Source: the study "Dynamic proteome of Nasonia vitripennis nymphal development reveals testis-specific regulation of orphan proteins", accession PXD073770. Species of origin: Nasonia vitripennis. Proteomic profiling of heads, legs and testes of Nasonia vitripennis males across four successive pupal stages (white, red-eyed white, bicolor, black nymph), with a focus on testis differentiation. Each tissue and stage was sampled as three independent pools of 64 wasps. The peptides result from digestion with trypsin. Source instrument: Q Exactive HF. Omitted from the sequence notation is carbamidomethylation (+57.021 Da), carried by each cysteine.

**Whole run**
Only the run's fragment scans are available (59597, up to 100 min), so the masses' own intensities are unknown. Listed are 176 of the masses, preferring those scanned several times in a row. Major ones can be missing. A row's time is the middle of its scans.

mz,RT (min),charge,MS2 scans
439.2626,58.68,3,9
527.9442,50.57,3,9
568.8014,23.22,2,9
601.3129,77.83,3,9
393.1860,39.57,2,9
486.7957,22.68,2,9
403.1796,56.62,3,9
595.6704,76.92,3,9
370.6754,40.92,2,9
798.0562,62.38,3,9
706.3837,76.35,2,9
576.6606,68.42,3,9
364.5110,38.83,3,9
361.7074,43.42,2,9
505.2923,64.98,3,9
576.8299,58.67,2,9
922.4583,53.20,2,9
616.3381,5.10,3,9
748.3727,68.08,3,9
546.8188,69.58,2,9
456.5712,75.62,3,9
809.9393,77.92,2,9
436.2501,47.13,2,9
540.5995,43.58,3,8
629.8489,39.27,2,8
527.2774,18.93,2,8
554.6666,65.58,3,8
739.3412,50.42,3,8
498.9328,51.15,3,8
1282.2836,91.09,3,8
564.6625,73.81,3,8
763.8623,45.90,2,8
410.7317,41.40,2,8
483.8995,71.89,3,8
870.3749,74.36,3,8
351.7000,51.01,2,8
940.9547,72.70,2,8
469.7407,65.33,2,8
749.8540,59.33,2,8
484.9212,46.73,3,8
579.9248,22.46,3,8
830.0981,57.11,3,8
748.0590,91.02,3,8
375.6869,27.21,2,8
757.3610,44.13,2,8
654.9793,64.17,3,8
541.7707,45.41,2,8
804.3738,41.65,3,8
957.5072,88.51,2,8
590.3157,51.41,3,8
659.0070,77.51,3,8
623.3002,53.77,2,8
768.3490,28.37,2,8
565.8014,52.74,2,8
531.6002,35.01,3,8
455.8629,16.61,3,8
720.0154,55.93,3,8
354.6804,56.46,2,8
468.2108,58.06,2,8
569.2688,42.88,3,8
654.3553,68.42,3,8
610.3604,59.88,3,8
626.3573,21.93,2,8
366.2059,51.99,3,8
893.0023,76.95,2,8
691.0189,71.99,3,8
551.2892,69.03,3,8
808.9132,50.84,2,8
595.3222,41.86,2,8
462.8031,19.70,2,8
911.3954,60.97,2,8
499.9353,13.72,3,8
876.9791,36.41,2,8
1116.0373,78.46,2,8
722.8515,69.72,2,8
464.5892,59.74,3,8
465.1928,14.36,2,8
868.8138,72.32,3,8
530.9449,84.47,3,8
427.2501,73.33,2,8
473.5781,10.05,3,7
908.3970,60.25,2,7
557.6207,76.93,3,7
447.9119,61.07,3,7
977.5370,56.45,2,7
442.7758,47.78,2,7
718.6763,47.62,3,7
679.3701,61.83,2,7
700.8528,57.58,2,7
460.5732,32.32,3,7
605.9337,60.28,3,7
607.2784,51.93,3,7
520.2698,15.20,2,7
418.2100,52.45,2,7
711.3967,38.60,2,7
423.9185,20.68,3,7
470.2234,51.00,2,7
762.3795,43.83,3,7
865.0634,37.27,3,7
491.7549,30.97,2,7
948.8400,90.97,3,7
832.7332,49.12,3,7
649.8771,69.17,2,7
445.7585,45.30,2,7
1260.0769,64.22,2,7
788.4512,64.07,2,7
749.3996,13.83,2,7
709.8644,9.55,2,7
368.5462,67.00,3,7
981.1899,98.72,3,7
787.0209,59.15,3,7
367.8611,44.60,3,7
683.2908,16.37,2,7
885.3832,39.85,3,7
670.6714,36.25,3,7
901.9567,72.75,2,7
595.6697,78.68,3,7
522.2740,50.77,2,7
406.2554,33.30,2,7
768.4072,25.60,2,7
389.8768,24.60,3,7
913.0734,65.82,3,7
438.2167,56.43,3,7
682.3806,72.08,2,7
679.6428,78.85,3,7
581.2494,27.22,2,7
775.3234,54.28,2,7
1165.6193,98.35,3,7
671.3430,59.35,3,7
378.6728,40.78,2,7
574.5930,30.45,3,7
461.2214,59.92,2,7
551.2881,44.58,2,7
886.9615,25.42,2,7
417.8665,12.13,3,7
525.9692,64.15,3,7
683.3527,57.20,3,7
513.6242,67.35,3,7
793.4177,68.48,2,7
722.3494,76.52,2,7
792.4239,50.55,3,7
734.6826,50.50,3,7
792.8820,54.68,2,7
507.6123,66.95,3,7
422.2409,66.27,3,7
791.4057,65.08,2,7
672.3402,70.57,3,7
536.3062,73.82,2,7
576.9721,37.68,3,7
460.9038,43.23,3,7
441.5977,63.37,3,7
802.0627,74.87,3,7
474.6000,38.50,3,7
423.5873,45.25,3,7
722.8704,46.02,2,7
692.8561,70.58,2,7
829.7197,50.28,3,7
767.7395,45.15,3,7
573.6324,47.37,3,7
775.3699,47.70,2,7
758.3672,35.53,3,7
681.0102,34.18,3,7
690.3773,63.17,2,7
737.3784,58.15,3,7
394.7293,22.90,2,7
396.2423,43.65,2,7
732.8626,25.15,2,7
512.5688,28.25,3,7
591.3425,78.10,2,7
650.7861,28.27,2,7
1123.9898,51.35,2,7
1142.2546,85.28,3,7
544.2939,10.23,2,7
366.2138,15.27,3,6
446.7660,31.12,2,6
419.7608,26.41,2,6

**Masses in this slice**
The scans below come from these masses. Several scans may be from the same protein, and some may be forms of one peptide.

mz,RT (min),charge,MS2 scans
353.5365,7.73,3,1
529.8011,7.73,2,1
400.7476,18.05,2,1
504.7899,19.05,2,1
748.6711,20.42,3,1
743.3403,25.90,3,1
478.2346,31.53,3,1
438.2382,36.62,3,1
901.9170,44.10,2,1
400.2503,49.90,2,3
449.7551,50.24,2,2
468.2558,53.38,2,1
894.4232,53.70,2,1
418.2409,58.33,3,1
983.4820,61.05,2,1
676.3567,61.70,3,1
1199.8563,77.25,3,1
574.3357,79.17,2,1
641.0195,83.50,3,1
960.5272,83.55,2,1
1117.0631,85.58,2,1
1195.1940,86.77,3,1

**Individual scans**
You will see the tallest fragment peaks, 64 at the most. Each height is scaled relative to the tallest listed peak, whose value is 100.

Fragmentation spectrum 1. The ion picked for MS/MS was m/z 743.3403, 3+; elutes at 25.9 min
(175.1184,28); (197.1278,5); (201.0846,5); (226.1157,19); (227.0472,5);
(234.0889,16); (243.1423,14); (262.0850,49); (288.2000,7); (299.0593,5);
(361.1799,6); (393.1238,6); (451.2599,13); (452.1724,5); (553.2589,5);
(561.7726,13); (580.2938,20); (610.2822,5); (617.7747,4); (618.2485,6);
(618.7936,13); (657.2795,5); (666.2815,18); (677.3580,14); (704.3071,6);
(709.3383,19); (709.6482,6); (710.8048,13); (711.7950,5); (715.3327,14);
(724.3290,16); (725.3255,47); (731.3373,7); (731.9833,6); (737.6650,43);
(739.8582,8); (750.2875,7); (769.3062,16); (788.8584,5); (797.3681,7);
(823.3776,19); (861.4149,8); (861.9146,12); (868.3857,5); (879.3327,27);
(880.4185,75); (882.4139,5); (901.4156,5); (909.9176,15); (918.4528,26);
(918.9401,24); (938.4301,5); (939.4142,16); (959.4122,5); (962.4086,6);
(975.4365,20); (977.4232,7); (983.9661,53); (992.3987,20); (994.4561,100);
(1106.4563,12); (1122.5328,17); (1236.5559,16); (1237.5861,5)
Hits:
1. TCMNKDEINKNGNEEYIR - very strong, 99%
Fragment assignments: 175.12 [y1 +R]; 288.20 [y2 +I]; 451.26 [y3 +Y]; 580.29 [y4 +E]; 709.34 [y5 +E]; 823.38 [y6 +N]; 880.42 [y7 +G]; 994.46 [y8 +N]; 1122.53 [y9 +K]; 561.77 [y9 2+]; 618.79 [y10 2+ +N]; 739.86 [y12 2+ +EI]; 797.37 [y13 2+ +D]; 861.41 [y14 2+ +K]; 918.45 [y15 2+ +N]; 983.97 [y16 2+ +M]; 709.65 [y17 3+ +C]; 262.09 [b2 +TC]; 393.12 [b3 +M]; 750.29 [b6 +NKD]; 879.33 [b7 +E]; 992.40 [b8 +I]; 1106.46 [b9 +N]; 617.77 [b10 2+ +K]; 977.42 [y8-NH3]; 553.26 [y9-NH3 2+]; 610.28 [y10-NH3 2+]; 731.34 [y12-NH3 2+]; 788.86 [y13-NH3 2+]; 909.92 [y15-NH3 2+]; 975.44 [y16-NH3 2+]; 618.25 [b5-NH3]; 666.28 [b11-NH3 2+]; 962.41 [b16-NH3 2+]; 234.09 [a2]; 737.67 [p-NH3 3+]; 243.14 [internal NK]; 861.91 [y14 2+ isotope]

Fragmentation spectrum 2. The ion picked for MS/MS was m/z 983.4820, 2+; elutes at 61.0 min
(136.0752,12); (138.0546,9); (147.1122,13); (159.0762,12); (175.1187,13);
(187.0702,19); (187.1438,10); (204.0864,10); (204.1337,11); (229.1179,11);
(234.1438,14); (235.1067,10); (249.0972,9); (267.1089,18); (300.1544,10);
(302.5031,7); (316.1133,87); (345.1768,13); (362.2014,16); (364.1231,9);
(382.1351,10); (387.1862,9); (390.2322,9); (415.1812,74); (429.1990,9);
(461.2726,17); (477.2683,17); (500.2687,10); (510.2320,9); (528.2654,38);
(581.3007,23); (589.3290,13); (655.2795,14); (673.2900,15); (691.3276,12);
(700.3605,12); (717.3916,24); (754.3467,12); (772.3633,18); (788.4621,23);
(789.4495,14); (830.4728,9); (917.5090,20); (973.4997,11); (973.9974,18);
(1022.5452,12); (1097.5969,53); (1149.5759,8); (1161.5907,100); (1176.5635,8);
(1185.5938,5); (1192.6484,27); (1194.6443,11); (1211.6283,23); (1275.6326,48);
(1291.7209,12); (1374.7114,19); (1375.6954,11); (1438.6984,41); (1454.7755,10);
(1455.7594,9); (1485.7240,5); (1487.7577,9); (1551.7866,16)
Hits:
1. DAEVLYNPM[+15.9949]SIQQVQSK - very strong, 99%
Fragment assignments: 147.11 [y1 +K]; 234.14 [y2 +S]; 362.20 [y3 +Q]; 461.27 [y4 +V]; 589.33 [y5 +Q]; 717.39 [y6 +Q]; 830.47 [y7 +I]; 917.51 [y8 +S]; 1161.59 [y10 +PM[+15.9949]]; 581.30 [y10 2+]; 1275.63 [y11 +N]; 1438.70 [y12 +Y]; 1551.79 [y13 +L]; 187.07 [b2 +DA]; 316.11 [b3 +E]; 415.18 [b4 +V]; 528.27 [b5 +L]; 691.33 [b6 +Y]; 345.18 [y3-NH3]; 700.36 [y6-NH3]; 1097.60 [y10-CH4SO]; 1211.63 [y11-CH4SO]; 159.08 [a2]; 387.19 [a4]; 500.27 [a5]; 229.12 [internal EV]; 300.15 [internal AEV]; 136.08 [imm(Y)]

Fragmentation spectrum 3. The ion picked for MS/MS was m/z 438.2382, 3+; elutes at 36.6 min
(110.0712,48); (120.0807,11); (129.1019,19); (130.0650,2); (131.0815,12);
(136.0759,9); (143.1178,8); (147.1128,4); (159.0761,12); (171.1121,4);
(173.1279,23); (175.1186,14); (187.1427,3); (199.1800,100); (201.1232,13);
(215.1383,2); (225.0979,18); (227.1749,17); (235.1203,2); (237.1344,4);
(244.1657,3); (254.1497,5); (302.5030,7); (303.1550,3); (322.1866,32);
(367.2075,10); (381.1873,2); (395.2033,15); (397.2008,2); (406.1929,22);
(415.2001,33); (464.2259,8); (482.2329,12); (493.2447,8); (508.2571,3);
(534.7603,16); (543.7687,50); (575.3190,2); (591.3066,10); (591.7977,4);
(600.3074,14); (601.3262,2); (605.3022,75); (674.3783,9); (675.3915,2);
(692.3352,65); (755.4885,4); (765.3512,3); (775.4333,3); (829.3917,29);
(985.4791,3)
Hits:
1. IITGVHSPGEFR - very strong, 99%
Fragment assignments: 175.12 [y1 +R]; 322.19 [y2 +F]; 605.30 [y5 +PGE]; 303.16 [y5 2+]; 692.34 [y6 +S]; 829.39 [y7 +H]; 415.20 [y7 2+]; 985.48 [y9 +GV]; 493.24 [y9 2+]; 543.77 [y10 2+ +T]; 600.31 [y11 2+ +I]; 227.17 [b2 +II]; 406.19 [y7-H2O 2+]; 534.76 [y10-H2O 2+]; 591.31 [y11-H2O 2+]; 591.80 [y11-NH3 2+]; 199.18 [a2]; 131.08 [internal TG-CO]; 159.08 [internal TG]; 187.14 [internal IT-CO]; 215.14 [internal IT]; 225.10 [internal HS]; 237.13 [internal VH]; 381.19 [internal GVHS]; 395.20 [internal TGVH]; 110.07 [imm(H)]; 120.08 [imm(F)]

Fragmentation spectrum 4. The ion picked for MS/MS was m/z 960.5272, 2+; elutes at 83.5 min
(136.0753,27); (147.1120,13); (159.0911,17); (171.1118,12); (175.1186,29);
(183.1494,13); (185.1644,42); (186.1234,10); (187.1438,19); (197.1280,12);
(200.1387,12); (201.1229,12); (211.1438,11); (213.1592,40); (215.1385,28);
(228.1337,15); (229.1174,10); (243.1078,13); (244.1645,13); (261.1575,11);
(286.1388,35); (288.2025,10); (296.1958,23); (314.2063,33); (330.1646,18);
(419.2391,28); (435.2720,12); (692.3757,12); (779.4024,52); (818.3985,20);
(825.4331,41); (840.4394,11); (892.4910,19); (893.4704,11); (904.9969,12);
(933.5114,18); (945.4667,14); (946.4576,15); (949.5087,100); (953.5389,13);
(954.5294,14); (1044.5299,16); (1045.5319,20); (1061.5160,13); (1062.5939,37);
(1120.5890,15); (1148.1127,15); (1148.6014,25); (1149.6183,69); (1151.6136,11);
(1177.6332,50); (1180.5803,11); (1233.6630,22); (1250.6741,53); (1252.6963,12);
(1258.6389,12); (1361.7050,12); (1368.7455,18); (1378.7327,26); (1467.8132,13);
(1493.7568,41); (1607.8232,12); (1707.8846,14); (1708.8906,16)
Hits:
1. VITLDQTSLGLSQEFLR - very strong, 99%
Fragment assignments: 175.12 [y1 +R]; 288.20 [y2 +L]; 435.27 [y3 +F]; 692.38 [y5 +QE]; 779.40 [y6 +S]; 892.49 [y7 +L]; 949.51 [y8 +G]; 1062.59 [y9 +L]; 1149.62 [y10 +S]; 1250.67 [y11 +T]; 1378.73 [y12 +Q]; 1493.76 [y13 +D]; 1707.88 [y15 +TL]; 213.16 [b2 +VI]; 314.21 [b3 +T]; 1361.71 [y12-NH3]; 296.20 [b3-H2O]; 840.44 [b8-H2O]; 953.54 [b9-H2O]; 185.16 [a2]; 171.11 [internal LG]; 187.14 [internal IT-CO]; 197.13 [internal IT-H2O]; 201.12 [internal SL]; 215.14 [internal IT]; 229.12 [internal LD]; 261.16 [internal FL]; 330.16 [internal TLD]; 1708.89 [y15 isotope]

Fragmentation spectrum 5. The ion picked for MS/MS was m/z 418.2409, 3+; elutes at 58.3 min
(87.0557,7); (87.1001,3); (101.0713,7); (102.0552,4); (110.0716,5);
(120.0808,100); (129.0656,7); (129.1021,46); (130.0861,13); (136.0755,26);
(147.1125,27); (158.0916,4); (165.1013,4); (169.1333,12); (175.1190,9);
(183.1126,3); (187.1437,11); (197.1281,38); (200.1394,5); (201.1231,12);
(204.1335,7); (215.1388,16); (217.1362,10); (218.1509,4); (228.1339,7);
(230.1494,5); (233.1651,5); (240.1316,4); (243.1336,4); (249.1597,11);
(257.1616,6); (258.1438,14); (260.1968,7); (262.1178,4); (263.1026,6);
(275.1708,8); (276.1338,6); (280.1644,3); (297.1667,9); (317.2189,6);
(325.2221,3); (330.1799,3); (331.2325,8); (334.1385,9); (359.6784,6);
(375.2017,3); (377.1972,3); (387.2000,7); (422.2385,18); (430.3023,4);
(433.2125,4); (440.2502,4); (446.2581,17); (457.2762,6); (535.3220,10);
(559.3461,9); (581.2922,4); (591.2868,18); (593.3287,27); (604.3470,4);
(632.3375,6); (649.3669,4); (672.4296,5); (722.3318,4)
Hits:
1. TKLNFNLFQK - very strong, 99%
Fragment assignments: 147.11 [y1 +K]; 275.17 [y2 +Q]; 422.24 [y3 +F]; 535.32 [y4 +L]; 649.37 [y5 +N]; 230.15 [b2 +TK]; 457.28 [b4 +LN]; 604.35 [b5 +F]; 129.10 [y1-H2O]; 130.09 [y1-NH3]; 257.16 [y2-H2O]; 258.14 [y2-NH3]; 632.34 [y5-NH3]; 325.22 [b3-H2O]; 440.25 [b4-NH3]; 375.20 [internal LNF]; 87.06 [imm(N)]; 101.07 [imm(Q)]; 120.08 [imm(F)]

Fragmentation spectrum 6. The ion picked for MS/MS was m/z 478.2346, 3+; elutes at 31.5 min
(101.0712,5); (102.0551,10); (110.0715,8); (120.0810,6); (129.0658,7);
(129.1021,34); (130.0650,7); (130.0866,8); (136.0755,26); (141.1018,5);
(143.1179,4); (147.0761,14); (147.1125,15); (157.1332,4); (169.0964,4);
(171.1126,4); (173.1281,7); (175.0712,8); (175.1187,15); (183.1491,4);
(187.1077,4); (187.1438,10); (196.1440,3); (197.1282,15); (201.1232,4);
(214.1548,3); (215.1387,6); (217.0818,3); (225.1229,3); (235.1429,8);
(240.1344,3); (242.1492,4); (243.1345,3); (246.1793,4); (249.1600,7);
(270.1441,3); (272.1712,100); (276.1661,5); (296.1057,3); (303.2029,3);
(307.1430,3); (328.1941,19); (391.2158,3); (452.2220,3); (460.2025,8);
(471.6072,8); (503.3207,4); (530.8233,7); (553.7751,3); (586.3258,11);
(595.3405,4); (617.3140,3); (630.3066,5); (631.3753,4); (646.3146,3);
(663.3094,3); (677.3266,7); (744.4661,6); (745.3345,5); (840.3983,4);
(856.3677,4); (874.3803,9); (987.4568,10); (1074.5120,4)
Hits:
1. SSIEDGIKDTDPR - weak, 55%
Fragment assignments: 175.12 [y1 +R]; 272.17 [y2 +P]; 175.07 [b2 +SS]; 270.14 [b3-H2O]; 147.08 [a2]; 460.20 [internal KDTD]; 102.06 [imm(E)]
Another precursor seems to contribute: QLESTKLQTVGVK (3+), giving 147.11 [y1]; 242.15 [b2]; 246.18 [y2]; 303.20 [y3]; 503.32 [y5]; 631.38 [y6]; 744.47 [y7]

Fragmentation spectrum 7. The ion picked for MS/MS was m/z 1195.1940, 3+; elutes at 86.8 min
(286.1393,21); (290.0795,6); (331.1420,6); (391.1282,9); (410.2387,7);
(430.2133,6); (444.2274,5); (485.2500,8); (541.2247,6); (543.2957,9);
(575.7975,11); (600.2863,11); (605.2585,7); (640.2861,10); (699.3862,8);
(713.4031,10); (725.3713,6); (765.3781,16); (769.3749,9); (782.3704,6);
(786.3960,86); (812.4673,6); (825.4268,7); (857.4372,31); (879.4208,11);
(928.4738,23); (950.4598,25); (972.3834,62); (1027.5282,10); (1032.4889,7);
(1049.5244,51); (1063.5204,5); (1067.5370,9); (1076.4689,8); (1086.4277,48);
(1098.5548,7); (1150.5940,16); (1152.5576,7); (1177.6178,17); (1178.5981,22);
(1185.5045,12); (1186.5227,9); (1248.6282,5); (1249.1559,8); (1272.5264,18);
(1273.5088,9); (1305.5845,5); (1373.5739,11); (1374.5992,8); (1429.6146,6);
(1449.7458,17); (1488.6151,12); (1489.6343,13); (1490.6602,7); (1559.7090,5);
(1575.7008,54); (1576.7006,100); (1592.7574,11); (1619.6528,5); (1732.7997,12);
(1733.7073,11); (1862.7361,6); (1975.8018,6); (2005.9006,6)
Hits:
1. TICETPTCISAATSILENMDTSVNPCDDFYR selected as M+2 - very strong, 98%
Fragment assignments: 485.25 [y3 +FYR]; 600.29 [y4 +D]; 972.38 [y7 +PCD]; 1086.43 [y8 +N]; 1185.50 [y9 +V]; 1272.53 [y10 +S]; 1373.57 [y11 +T]; 1488.62 [y12 +D]; 1619.65 [y13 +M]; 1733.71 [y14 +N]; 1862.74 [y15 +E]; 1975.80 [y16 +L]; 605.26 [b5]; 1076.47 [b9]; 1305.58 [b12 +SAA]; 391.13 [internal CET]

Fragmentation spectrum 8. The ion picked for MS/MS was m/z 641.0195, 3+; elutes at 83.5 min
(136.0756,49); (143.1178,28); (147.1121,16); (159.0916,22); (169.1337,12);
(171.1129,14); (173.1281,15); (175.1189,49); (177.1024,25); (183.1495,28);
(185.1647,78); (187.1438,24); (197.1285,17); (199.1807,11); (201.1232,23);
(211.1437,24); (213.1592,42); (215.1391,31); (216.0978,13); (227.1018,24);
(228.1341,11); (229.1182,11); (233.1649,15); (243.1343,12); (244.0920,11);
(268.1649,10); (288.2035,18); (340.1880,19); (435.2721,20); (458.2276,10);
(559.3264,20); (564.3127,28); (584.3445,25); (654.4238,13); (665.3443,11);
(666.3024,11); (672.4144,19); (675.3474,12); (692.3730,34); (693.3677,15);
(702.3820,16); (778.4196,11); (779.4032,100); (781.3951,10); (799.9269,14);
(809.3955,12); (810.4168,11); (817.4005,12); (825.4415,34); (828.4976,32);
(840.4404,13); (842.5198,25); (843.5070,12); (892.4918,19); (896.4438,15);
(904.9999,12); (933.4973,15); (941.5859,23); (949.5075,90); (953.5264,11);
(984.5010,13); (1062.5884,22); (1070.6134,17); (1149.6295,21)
Hits:
1. VITLDQTSLGLSQEFLR selected as M+1 - very strong, 99%
Fragment assignments: 175.12 [y1 +R]; 288.20 [y2 +L]; 435.27 [y3 +F]; 564.31 [y4 +E]; 692.37 [y5 +Q]; 779.40 [y6 +S]; 892.49 [y7 +L]; 949.51 [y8 +G]; 1062.59 [y9 +L]; 1149.63 [y10 +S]; 213.16 [b2 +VI]; 675.35 [y5-NH3]; 840.44 [b8-H2O]; 953.53 [b9-H2O]; 185.16 [a2]; 458.23 [internal TLDQ]

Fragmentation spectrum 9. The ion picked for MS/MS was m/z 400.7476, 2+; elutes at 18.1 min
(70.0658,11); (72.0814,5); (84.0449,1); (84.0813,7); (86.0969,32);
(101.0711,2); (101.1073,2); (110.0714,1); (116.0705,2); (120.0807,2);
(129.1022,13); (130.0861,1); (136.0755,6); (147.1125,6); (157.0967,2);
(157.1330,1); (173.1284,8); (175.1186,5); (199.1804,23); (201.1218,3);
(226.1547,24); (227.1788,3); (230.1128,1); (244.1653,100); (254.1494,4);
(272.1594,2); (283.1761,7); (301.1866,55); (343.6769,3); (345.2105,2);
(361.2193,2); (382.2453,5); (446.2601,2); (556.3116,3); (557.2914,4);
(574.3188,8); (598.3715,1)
Hits:
1. LIQTTPK - very strong, 99%
Fragment assignments: 147.11 [y1 +K]; 244.17 [y2 +P]; 345.21 [y3 +T]; 446.26 [y4 +T]; 574.32 [y5 +Q]; 129.10 [y1-H2O]; 130.09 [y1-NH3]; 226.15 [y2-H2O]; 556.31 [y5-H2O]; 557.29 [y5-NH3]; 199.18 [a2]; 230.11 [internal QT]; 70.07 [imm(P)]; 84.04 [imm(Q-NH3)]; 84.08 [imm(K-NH3)]; 86.10 [imm(L/I)]; 101.07 [imm(Q)]; 101.11 [imm(K)]

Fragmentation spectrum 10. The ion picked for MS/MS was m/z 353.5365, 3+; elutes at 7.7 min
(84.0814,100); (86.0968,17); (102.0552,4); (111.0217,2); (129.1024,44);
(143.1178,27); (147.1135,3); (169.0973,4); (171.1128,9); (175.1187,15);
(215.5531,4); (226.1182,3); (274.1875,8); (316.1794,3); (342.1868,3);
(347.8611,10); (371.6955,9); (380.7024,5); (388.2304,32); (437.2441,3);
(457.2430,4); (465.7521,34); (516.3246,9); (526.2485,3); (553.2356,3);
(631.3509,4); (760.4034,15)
Hits:
1. KGLEDKNVR - very strong, 99%
Fragment assignments: 175.12 [y1 +R]; 274.19 [y2 +V]; 388.23 [y3 +N]; 516.32 [y4 +K]; 631.35 [y5 +D]; 316.18 [y5 2+]; 380.70 [y6 2+ +E]; 437.24 [y7 2+ +L]; 465.75 [y8 2+ +G]; 371.70 [y6-H2O 2+]; 457.24 [y8-NH3 2+]; 169.10 [b2-NH3]; 526.25 [b5-NH3]; 347.86 [p-NH3 3+]; 143.12 [internal GL-CO]; 171.11 [internal GL]; 84.08 [imm(K-NH3)]; 86.10 [imm(L/I)]; 102.06 [imm(E)]

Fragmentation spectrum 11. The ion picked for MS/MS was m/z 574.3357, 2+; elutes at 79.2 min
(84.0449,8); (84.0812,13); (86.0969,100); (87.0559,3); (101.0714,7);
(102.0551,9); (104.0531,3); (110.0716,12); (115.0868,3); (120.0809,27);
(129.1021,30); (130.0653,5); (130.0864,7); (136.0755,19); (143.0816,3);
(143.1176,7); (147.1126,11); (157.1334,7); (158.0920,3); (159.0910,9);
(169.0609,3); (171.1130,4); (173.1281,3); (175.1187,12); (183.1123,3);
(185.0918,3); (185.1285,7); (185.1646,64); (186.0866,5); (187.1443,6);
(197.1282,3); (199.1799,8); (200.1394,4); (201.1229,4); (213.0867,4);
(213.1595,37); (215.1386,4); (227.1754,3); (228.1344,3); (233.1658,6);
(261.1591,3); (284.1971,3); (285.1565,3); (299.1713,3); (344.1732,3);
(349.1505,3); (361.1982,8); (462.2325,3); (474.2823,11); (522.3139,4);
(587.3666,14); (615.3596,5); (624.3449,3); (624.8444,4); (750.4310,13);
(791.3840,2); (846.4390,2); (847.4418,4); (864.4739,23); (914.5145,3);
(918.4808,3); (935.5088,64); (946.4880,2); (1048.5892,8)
Hits:
1. VLANYLLWR - very strong, 99%
Fragment assignments: 175.12 [y1 +R]; 361.20 [y2 +W]; 474.28 [y3 +L]; 587.37 [y4 +L]; 750.43 [y5 +Y]; 864.47 [y6 +N]; 935.51 [y7 +A]; 1048.59 [y8 +L]; 213.16 [b2 +VL]; 284.20 [b3 +A]; 158.09 [y1-NH3]; 344.17 [y2-NH3]; 847.44 [y6-NH3]; 918.48 [y7-NH3]; 185.16 [a2]; 157.13 [internal LA-CO]; 185.13 [internal LA]; 186.09 [internal AN]; 199.18 [internal LL-CO]; 227.18 [internal LL]; 299.17 [internal LAN]; 349.15 [internal ANY]; 462.23 [internal LANY]; 86.10 [imm(L/I)]; 87.06 [imm(N)]; 136.08 [imm(Y)]; 159.09 [imm(W)]

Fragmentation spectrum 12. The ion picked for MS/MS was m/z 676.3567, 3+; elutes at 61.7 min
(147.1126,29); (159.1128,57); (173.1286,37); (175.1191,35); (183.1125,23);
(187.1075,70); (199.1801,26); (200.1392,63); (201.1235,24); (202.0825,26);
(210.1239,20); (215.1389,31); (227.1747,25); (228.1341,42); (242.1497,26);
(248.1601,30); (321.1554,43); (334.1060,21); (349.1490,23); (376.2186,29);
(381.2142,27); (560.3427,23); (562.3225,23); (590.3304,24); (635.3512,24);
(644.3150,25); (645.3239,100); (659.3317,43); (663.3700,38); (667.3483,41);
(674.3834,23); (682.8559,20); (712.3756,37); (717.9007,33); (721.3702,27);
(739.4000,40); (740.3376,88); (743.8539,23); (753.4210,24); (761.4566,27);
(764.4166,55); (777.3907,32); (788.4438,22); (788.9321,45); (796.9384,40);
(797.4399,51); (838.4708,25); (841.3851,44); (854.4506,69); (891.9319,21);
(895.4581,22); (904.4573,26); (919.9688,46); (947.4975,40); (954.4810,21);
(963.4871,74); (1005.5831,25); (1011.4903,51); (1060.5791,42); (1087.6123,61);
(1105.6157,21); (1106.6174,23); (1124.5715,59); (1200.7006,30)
Hits:
1. VSMDSASFLGDKVQAIQTK selected as M+2 - very strong, 99%
Fragment assignments: 147.11 [y1 +K]; 248.16 [y2 +T]; 376.22 [y3 +Q]; 560.34 [y5 +AI]; 1087.61 [y10]; 1200.70 [y11 +L]; 674.38 [y12 2+ +F]; 717.90 [y13 2+ +S]; 753.42 [y14 2+ +A]; 796.94 [y15 2+ +S]; 854.45 [y16 2+ +D]; 919.97 [y17 2+ +M]; 963.49 [y18 2+ +S]; 187.11 [b2 +VS]; 954.48 [y18-H2O 2+]; 159.11 [a2]; 334.11 [internal SMD]; 797.44 [y15 2+ isotope]

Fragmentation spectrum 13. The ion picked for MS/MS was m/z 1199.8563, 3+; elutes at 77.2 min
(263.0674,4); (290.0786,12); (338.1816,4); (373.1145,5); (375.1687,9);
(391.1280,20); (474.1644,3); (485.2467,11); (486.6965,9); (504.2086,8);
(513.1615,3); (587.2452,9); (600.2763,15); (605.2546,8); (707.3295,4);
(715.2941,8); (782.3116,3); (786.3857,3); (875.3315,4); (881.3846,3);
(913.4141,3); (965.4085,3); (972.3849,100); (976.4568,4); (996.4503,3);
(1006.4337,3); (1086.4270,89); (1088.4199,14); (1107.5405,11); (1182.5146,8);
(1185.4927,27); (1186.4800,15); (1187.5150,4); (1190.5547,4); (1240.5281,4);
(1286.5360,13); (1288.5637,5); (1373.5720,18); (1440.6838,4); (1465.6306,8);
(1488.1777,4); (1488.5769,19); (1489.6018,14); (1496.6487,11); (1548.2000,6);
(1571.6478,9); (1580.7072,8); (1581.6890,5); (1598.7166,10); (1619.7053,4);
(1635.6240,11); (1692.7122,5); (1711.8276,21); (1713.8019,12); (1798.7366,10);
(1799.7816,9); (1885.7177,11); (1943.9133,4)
Hits:
1. TICETPGCIHAASSILSYM[+15.9949]DSTVNPCDDFYR selected as M+1 - strong, 90%
Fragment assignments: 338.18 [y2 +YR]; 485.25 [y3 +F]; 600.28 [y4 +D]; 715.29 [y5 +D]; 875.33 [y6 +C]; 972.38 [y7 +P]; 486.70 [y7 2+]; 1086.43 [y8 +N]; 1185.49 [y9 +V]; 1286.54 [y10 +T]; 1373.57 [y11 +S]; 1488.58 [y12 +D]; 1635.62 [y13 +M[+15.9949]]; 1885.72 [y15 +SY]; 1496.65 [y26 2+]; 375.17 [b3 +TIC]; 504.21 [b4 +E]; 605.25 [b5 +T]; 1240.53 [b11]; 1598.72 [b15]; 1711.83 [b16 +L]; 587.25 [b5-H2O]; 1580.71 [b15-H2O]; 1943.91 [b18-H2O]; 263.07 [internal M[+15.9949]D]; 290.08 [internal CE]; 373.11 [internal PCD]; 391.13 [internal CET]; 513.16 [internal SYM[+15.9949]D]

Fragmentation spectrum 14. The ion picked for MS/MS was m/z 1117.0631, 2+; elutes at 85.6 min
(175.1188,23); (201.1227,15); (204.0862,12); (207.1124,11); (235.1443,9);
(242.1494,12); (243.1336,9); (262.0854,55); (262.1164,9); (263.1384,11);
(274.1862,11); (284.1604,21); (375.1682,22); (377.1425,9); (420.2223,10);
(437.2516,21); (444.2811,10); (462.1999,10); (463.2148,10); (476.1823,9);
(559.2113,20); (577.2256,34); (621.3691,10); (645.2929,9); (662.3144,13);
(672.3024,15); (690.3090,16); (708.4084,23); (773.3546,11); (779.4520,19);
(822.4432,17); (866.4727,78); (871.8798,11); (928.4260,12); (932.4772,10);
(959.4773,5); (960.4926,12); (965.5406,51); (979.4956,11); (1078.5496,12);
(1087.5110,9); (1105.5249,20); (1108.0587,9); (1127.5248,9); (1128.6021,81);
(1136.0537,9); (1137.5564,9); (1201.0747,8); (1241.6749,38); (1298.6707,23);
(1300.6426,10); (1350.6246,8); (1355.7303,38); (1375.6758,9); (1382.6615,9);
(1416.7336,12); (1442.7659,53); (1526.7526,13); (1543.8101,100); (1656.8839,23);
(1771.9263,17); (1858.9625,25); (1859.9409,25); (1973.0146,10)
Hits:
1. TCLSDITSNLYVSASALYVR - very strong, 99%
Fragment assignments: 175.12 [y1 +R]; 274.19 [y2 +V]; 437.25 [y3 +Y]; 621.37 [y5 +AL]; 708.41 [y6 +S]; 779.45 [y7 +A]; 866.47 [y8 +S]; 965.54 [y9 +V]; 1128.60 [y10 +Y]; 1241.67 [y11 +L]; 1355.73 [y12 +N]; 1442.77 [y13 +S]; 1543.81 [y14 +T]; 1656.88 [y15 +I]; 1771.93 [y16 +D]; 1858.96 [y17 +S]; 262.09 [b2 +TC]; 375.17 [b3 +L]; 462.20 [b4 +S]; 577.23 [b5 +D]; 690.31 [b6 +I]; 1105.52 [b10]; 420.22 [y3-NH3]; 559.21 [b5-H2O]; 672.30 [b6-H2O]; 773.35 [b7-H2O]; 1087.51 [b10-H2O]; 1350.62 [b12-NH3]; 662.31 [a6]; 1108.06 [p-H2O 2+]; 201.12 [internal LS]; 235.14 [internal YV-CO]; 263.14 [internal YV]; 476.18 [internal CLSD]

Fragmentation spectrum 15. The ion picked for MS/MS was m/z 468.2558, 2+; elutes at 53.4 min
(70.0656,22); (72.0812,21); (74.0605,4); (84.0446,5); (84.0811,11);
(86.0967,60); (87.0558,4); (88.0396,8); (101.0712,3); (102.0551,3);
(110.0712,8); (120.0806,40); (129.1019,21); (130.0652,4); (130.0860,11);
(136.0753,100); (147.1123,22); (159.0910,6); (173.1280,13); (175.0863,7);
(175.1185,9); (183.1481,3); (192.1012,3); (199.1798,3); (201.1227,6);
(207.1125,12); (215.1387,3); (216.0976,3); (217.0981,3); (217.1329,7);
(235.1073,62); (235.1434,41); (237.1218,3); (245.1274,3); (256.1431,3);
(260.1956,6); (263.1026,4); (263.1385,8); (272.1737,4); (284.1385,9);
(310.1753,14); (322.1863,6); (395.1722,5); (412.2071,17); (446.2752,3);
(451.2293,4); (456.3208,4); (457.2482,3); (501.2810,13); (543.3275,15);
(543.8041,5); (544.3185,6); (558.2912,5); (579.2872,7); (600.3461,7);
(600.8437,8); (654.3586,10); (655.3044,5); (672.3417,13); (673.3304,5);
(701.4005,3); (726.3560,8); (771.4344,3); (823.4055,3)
Hits:
1. YVEPWIK selected as M+1 - strong, 90%
Fragment assignments: 147.11 [y1 +K]; 260.20 [y2 +I]; 446.28 [y3 +W]; 543.33 [y4 +P]; 771.43 [y6 +VE]; 263.14 [b2 +YV]; 129.10 [y1-H2O]; 130.09 [y1-NH3]; 654.36 [y5-H2O]; 245.13 [b2-H2O]; 235.14 [a2]; 256.14 [internal PW-CO]; 284.14 [internal PW]; 70.07 [imm(P)]; 72.08 [imm(V)]; 84.04 [imm(E-H2O)]; 84.08 [imm(K-NH3)]; 86.10 [imm(L/I)]; 102.06 [imm(E)]; 136.08 [imm(Y)]; 159.09 [imm(W)]

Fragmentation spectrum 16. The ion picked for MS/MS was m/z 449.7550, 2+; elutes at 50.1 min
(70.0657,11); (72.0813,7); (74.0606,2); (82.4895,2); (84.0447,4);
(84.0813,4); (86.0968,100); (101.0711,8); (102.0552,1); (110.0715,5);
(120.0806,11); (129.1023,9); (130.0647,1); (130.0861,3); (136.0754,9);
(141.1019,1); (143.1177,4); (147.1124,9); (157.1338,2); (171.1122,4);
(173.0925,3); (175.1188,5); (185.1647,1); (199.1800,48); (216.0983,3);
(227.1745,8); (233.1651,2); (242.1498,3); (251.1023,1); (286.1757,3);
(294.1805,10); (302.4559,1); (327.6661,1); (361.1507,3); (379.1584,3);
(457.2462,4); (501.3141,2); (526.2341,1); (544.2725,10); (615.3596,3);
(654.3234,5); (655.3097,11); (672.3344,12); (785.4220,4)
Hits:
1. LLQSYFK - very strong, 99%
Fragment assignments: 147.11 [y1 +K]; 294.18 [y2 +F]; 457.25 [y3 +Y]; 544.27 [y4 +S]; 672.33 [y5 +Q]; 785.42 [y6 +L]; 227.17 [b2 +LL]; 129.10 [y1-H2O]; 130.09 [y1-NH3]; 654.32 [y5-H2O]; 655.31 [y5-NH3]; 327.67 [y5-H2O 2+]; 199.18 [a2]; 216.10 [internal QS]; 242.15 [internal LQ]; 251.10 [internal SY]; 361.15 [internal QSY-H2O]; 379.16 [internal QSY]; 84.04 [imm(Q-NH3)]; 84.08 [imm(K-NH3)]; 86.10 [imm(L/I)]; 101.07 [imm(Q)]; 120.08 [imm(F)]; 136.08 [imm(Y)]

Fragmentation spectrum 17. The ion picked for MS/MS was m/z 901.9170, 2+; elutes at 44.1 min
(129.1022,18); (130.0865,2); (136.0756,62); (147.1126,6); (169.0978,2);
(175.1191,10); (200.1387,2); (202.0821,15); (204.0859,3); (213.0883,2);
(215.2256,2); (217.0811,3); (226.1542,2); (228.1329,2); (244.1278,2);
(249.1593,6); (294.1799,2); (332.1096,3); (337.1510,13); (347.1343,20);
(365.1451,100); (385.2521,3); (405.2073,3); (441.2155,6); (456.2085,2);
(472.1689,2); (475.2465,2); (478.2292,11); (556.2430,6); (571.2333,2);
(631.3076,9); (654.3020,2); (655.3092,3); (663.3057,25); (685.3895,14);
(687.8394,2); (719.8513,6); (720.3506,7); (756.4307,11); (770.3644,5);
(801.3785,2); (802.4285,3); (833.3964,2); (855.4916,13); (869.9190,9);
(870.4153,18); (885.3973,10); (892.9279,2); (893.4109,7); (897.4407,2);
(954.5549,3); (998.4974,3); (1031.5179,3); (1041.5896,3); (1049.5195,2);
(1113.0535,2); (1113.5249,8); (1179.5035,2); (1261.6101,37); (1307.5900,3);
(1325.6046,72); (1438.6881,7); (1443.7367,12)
Hits:
1. NSYIPDDKSQVDM[+15.9949]FK - very strong, 99%
Fragment assignments: 147.11 [y1 +K]; 294.18 [y2 +F]; 441.22 [y3 +M[+15.9949]]; 556.24 [y4 +D]; 655.31 [y5 +V]; 998.50 [y8 +KSQ]; 1113.52 [y9 +D]; 1325.60 [y11 +PD]; 663.31 [y11 2+]; 1438.69 [y12 +I]; 719.85 [y12 2+]; 801.38 [y13 2+ +Y]; 202.08 [b2 +NS]; 365.15 [b3 +Y]; 478.23 [b4 +I]; 129.10 [y1-H2O]; 130.09 [y1-NH3]; 1049.52 [y9-CH4SO]; 1261.61 [y11-CH4SO]; 1307.59 [y11-H2O]; 631.31 [y11-CH4SO 2+]; 654.30 [y11-H2O 2+]; 347.13 [b3-H2O]; 337.15 [a3]; 869.92 [p-CH4SO 2+]; 893.41 [p-NH3 2+]; 200.14 [internal QV-CO]; 213.09 [internal PD]; 228.13 [internal QV]; 244.13 [internal DK]; 456.21 [internal PDDK]; 136.08 [imm(Y)]; 720.35 [y12 2+ isotope]; 870.42 [p-CH4SO 2+ isotope]

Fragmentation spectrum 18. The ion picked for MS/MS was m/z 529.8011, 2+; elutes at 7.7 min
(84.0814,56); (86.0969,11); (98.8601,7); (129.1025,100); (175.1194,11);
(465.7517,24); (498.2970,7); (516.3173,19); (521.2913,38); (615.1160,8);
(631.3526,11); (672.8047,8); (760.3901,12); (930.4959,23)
Same neutral mass as scan 10, in a different charge state and at about the same time. Recurring here: scan 10's y1, y4, y5 and y8 2+.
Hits:
1. KGLEDKNVR - very strong, 99%
Fragment assignments: 175.12 [y1 +R]; 516.32 [y4 +KNV]; 631.35 [y5 +D]; 760.39 [y6 +E]; 930.50 [y8 +GL]; 465.75 [y8 2+]; 521.29 [p-NH3 2+]; 84.08 [imm(K-NH3)]; 86.10 [imm(L/I)]

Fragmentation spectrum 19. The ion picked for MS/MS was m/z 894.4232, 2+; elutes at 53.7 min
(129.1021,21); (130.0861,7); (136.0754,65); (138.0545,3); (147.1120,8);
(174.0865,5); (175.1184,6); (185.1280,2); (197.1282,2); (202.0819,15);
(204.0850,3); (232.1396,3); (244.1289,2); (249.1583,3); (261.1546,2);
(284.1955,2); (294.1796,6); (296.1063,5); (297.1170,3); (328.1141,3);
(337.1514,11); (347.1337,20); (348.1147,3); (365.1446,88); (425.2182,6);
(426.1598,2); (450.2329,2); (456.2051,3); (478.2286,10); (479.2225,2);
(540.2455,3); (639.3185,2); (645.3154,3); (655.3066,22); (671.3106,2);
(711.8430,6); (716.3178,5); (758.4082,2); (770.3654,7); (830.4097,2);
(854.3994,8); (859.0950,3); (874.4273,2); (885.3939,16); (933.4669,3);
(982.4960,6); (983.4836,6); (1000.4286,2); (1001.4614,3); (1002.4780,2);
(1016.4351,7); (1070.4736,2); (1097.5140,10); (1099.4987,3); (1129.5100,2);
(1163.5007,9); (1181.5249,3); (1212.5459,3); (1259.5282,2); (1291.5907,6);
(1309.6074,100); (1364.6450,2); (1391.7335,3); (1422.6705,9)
Hits:
1. NSYIPDDKSQVDMFK selected as M+1 - very strong, 99%
Fragment assignments: 147.11 [y1 +K]; 294.18 [y2 +F]; 425.22 [y3 +M]; 540.25 [y4 +D]; 639.32 [y5 +V]; 854.40 [y7 +SQ]; 982.50 [y8 +K]; 1097.51 [y9 +D]; 1212.55 [y10 +D]; 1309.61 [y11 +P]; 655.31 [y11 2+]; 1422.67 [y12 +I]; 711.84 [y12 2+]; 202.08 [b2 +NS]; 365.14 [b3 +Y]; 478.23 [b4 +I]; 129.10 [y1-H2O]; 130.09 [y1-NH3]; 1291.59 [y11-H2O]; 347.13 [b3-H2O]; 348.11 [b3-NH3]; 174.09 [a2]; 337.15 [a3]; 450.23 [a4]; 885.39 [p-NH3 2+]; 244.13 [internal DK]; 328.11 [internal PDD]; 456.21 [internal PDDK]; 136.08 [imm(Y)]

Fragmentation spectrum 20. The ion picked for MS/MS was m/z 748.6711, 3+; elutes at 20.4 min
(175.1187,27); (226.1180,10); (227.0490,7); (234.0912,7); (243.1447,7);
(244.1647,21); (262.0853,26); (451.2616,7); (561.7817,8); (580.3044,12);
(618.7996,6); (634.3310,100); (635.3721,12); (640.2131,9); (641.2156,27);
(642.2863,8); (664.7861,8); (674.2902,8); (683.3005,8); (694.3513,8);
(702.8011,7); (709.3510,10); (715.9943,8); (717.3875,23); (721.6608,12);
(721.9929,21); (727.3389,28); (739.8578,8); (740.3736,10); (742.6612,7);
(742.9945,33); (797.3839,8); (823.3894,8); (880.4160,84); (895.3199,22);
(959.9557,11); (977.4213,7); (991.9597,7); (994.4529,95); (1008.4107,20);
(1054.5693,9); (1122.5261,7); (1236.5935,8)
Against scan 1, the neutral mass is about 15.99 Da heavier. The peaks in common include that scan's y5, y6, y7, y8, y9 2+, y10 2+, y12 2+ and y13 2+. Moved by the same mass, divided by the ion's charge: scan 1's b7 to 895.32, b8 to 1008.41, y16 2+ to 991.96.
Hits:
1. TCM[+15.9949]NKDEINKNGNEEYIR - very strong, 99%
Fragment assignments: 175.12 [y1 +R]; 451.26 [y3 +YI]; 580.30 [y4 +E]; 709.35 [y5 +E]; 823.39 [y6 +N]; 880.42 [y7 +G]; 994.45 [y8 +N]; 561.78 [y9 2+ +K]; 1236.59 [y10 +N]; 618.80 [y10 2+]; 739.86 [y12 2+ +EI]; 797.38 [y13 2+ +D]; 991.96 [y16 2+ +M[+15.9949]NK]; 262.09 [b2 +TC]; 895.32 [b7]; 1008.41 [b8 +I]; 977.42 [y8-NH3]; 674.29 [b11-NH3 2+]; 702.80 [b12-NH3 2+]; 234.09 [a2]; 727.34 [p-CH4SO 3+]; 742.66 [p-H2O 3+]; 742.99 [p-NH3 3+]; 243.14 [internal NK]

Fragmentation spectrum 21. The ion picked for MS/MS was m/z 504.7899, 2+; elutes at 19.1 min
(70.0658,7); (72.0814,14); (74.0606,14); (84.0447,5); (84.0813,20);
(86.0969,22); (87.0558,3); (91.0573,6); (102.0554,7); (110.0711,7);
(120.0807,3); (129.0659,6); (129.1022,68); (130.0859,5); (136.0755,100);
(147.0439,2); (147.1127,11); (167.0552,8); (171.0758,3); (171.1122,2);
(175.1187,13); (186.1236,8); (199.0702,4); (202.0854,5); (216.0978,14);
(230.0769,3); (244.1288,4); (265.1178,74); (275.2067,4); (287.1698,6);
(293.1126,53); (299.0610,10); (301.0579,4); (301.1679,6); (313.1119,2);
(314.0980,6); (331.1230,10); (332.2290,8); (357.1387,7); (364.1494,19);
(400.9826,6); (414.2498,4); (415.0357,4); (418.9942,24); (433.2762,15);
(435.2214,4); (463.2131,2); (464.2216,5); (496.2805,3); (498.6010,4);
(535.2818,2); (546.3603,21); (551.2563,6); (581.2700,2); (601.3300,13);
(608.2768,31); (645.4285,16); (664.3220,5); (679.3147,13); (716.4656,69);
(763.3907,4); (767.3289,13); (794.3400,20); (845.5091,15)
Hits:
1. YEAVLTGKK - very strong, 99%
Fragment assignments: 147.11 [y1 +K]; 275.21 [y2 +K]; 332.23 [y3 +G]; 433.28 [y4 +T]; 546.36 [y5 +L]; 645.43 [y6 +V]; 716.47 [y7 +A]; 845.51 [y8 +E]; 293.11 [b2 +YE]; 364.15 [b3 +A]; 463.21 [b4 +V]; 129.10 [y1-H2O]; 130.09 [y1-NH3]; 414.25 [y8-H2O 2+]; 265.12 [a2]; 435.22 [a4]; 496.28 [p-NH3 2+]; 171.11 [internal AV]; 186.12 [internal GK]; 287.17 [internal TGK]; 72.08 [imm(V)]; 74.06 [imm(T)]; 84.04 [imm(E-H2O)]; 84.08 [imm(K-NH3)]; 86.10 [imm(L/I)]; 102.06 [imm(E)]; 136.08 [imm(Y)]

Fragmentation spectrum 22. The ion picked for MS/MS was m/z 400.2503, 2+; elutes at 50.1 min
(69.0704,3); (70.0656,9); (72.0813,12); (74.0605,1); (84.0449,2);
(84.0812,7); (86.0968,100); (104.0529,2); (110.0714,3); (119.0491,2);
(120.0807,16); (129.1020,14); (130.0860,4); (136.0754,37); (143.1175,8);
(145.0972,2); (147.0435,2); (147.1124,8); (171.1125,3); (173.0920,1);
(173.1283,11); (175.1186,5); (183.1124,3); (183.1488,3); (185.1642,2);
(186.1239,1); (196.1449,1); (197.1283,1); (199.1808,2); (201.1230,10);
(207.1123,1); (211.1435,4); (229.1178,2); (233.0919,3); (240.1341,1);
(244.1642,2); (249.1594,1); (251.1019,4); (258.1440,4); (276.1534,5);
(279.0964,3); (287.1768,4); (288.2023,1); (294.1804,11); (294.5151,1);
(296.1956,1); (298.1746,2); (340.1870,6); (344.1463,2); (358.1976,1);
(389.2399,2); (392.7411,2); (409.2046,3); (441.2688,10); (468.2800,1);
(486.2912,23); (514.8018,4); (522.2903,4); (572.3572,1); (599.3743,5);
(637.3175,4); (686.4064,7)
Hits:
1. ISLPLEK - very strong, 99%
Fragment assignments: 147.11 [y1 +K]; 276.15 [y2 +E]; 389.24 [y3 +L]; 486.29 [y4 +P]; 599.37 [y5 +L]; 686.41 [y6 +S]; 201.12 [b2 +IS]; 129.10 [y1-H2O]; 130.09 [y1-NH3]; 258.14 [y2-H2O]; 468.28 [y4-H2O]; 183.11 [b2-H2O]; 296.20 [b3-H2O]; 173.13 [a2]; 183.15 [internal LP-CO]; 211.14 [internal LP]; 298.17 [internal SLP]; 340.19 [internal PLE]; 70.07 [imm(P)]; 84.04 [imm(E-H2O)]; 84.08 [imm(K-NH3)]; 86.10 [imm(L/I)]

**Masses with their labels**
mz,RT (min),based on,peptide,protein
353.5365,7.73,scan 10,KGLEDKNVR,Uncharacterized protein (A0A7M7H0Y5)
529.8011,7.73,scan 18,KGLEDKNVR,Uncharacterized protein (A0A7M7H0Y5)
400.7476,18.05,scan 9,LIQTTPK,Uncharacterized protein (A0A7M7H0Y5)
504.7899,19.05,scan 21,YEAVLTGKK,Uncharacterized protein (A0A7M7H0Y5)
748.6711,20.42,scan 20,TCM[+15.9949]NKDEINKNGNEEYIR,Uncharacterized protein (A0A7M7H0Y5)
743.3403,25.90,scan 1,TCMNKDEINKNGNEEYIR,Uncharacterized protein (A0A7M7H0Y5)
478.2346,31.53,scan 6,SSIEDGIKDTDPR (uncertain),"Uncharacterized protein (A0A7M7H0Y5), if the peptide is right"
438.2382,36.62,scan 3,IITGVHSPGEFR,Uncharacterized protein (A0A7M7H0Y5)
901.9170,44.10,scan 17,NSYIPDDKSQVDM[+15.9949]FK,Uncharacterized protein (A0A7M7H0Y5)
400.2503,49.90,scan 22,ISLPLEK,Uncharacterized protein (A0A7M7H0Y5)
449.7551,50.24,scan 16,LLQSYFK,Uncharacterized protein (A0A7M7H0Y5)
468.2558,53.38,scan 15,YVEPWIK selected as M+1,Importin N-terminal domain-containing protein (A0A7M7QBI2)
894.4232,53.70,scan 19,NSYIPDDKSQVDMFK selected as M+1,Uncharacterized protein (A0A7M7H0Y5)
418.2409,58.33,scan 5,TKLNFNLFQK,Uncharacterized protein (A0A7M7H0Y5)
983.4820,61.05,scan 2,DAEVLYNPM[+15.9949]SIQQVQSK,Uncharacterized protein (A0A7M7H0Y5)
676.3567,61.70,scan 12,VSMDSASFLGDKVQAIQTK selected as M+2,Uncharacterized protein (A0A7M7H0Y5)
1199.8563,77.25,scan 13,TICETPGCIHAASSILSYM[+15.9949]DSTVNPCDDFYR selected as M+1,Membrane metallo-endopeptidase-like 1 (A0A7M7H6E2)
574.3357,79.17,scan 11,VLANYLLWR,Uncharacterized protein (A0A7M7H0Y5)
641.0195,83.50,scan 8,VITLDQTSLGLSQEFLR selected as M+1,Uncharacterized protein (A0A7M7H0Y5)
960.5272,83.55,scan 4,VITLDQTSLGLSQEFLR,Uncharacterized protein (A0A7M7H0Y5)
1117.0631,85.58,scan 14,TCLSDITSNLYVSASALYVR,Uncharacterized protein (A0A7M7H0Y5)
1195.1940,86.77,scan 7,TICETPTCISAATSILENMDTSVNPCDDFYR selected as M+2,Uncharacterized protein (A0A7M7H0Y5)

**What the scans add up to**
- Scans 1, 2, 3, 4, 5, 7, 8, 9, 10, 11, 12, 14, 16, 17, 18, 19, 20, 21 and 22: 15 peptides of Uncharacterized protein (100114362, A0A7M7H0Y5). These scans cover residues 43-73, 82-96, 124-148, 204-229, 266-272, 275-291, 331-337, 339-375, 383-402, 482-491 and 680-691 of its 723 residues. Scan 6 may belong here too.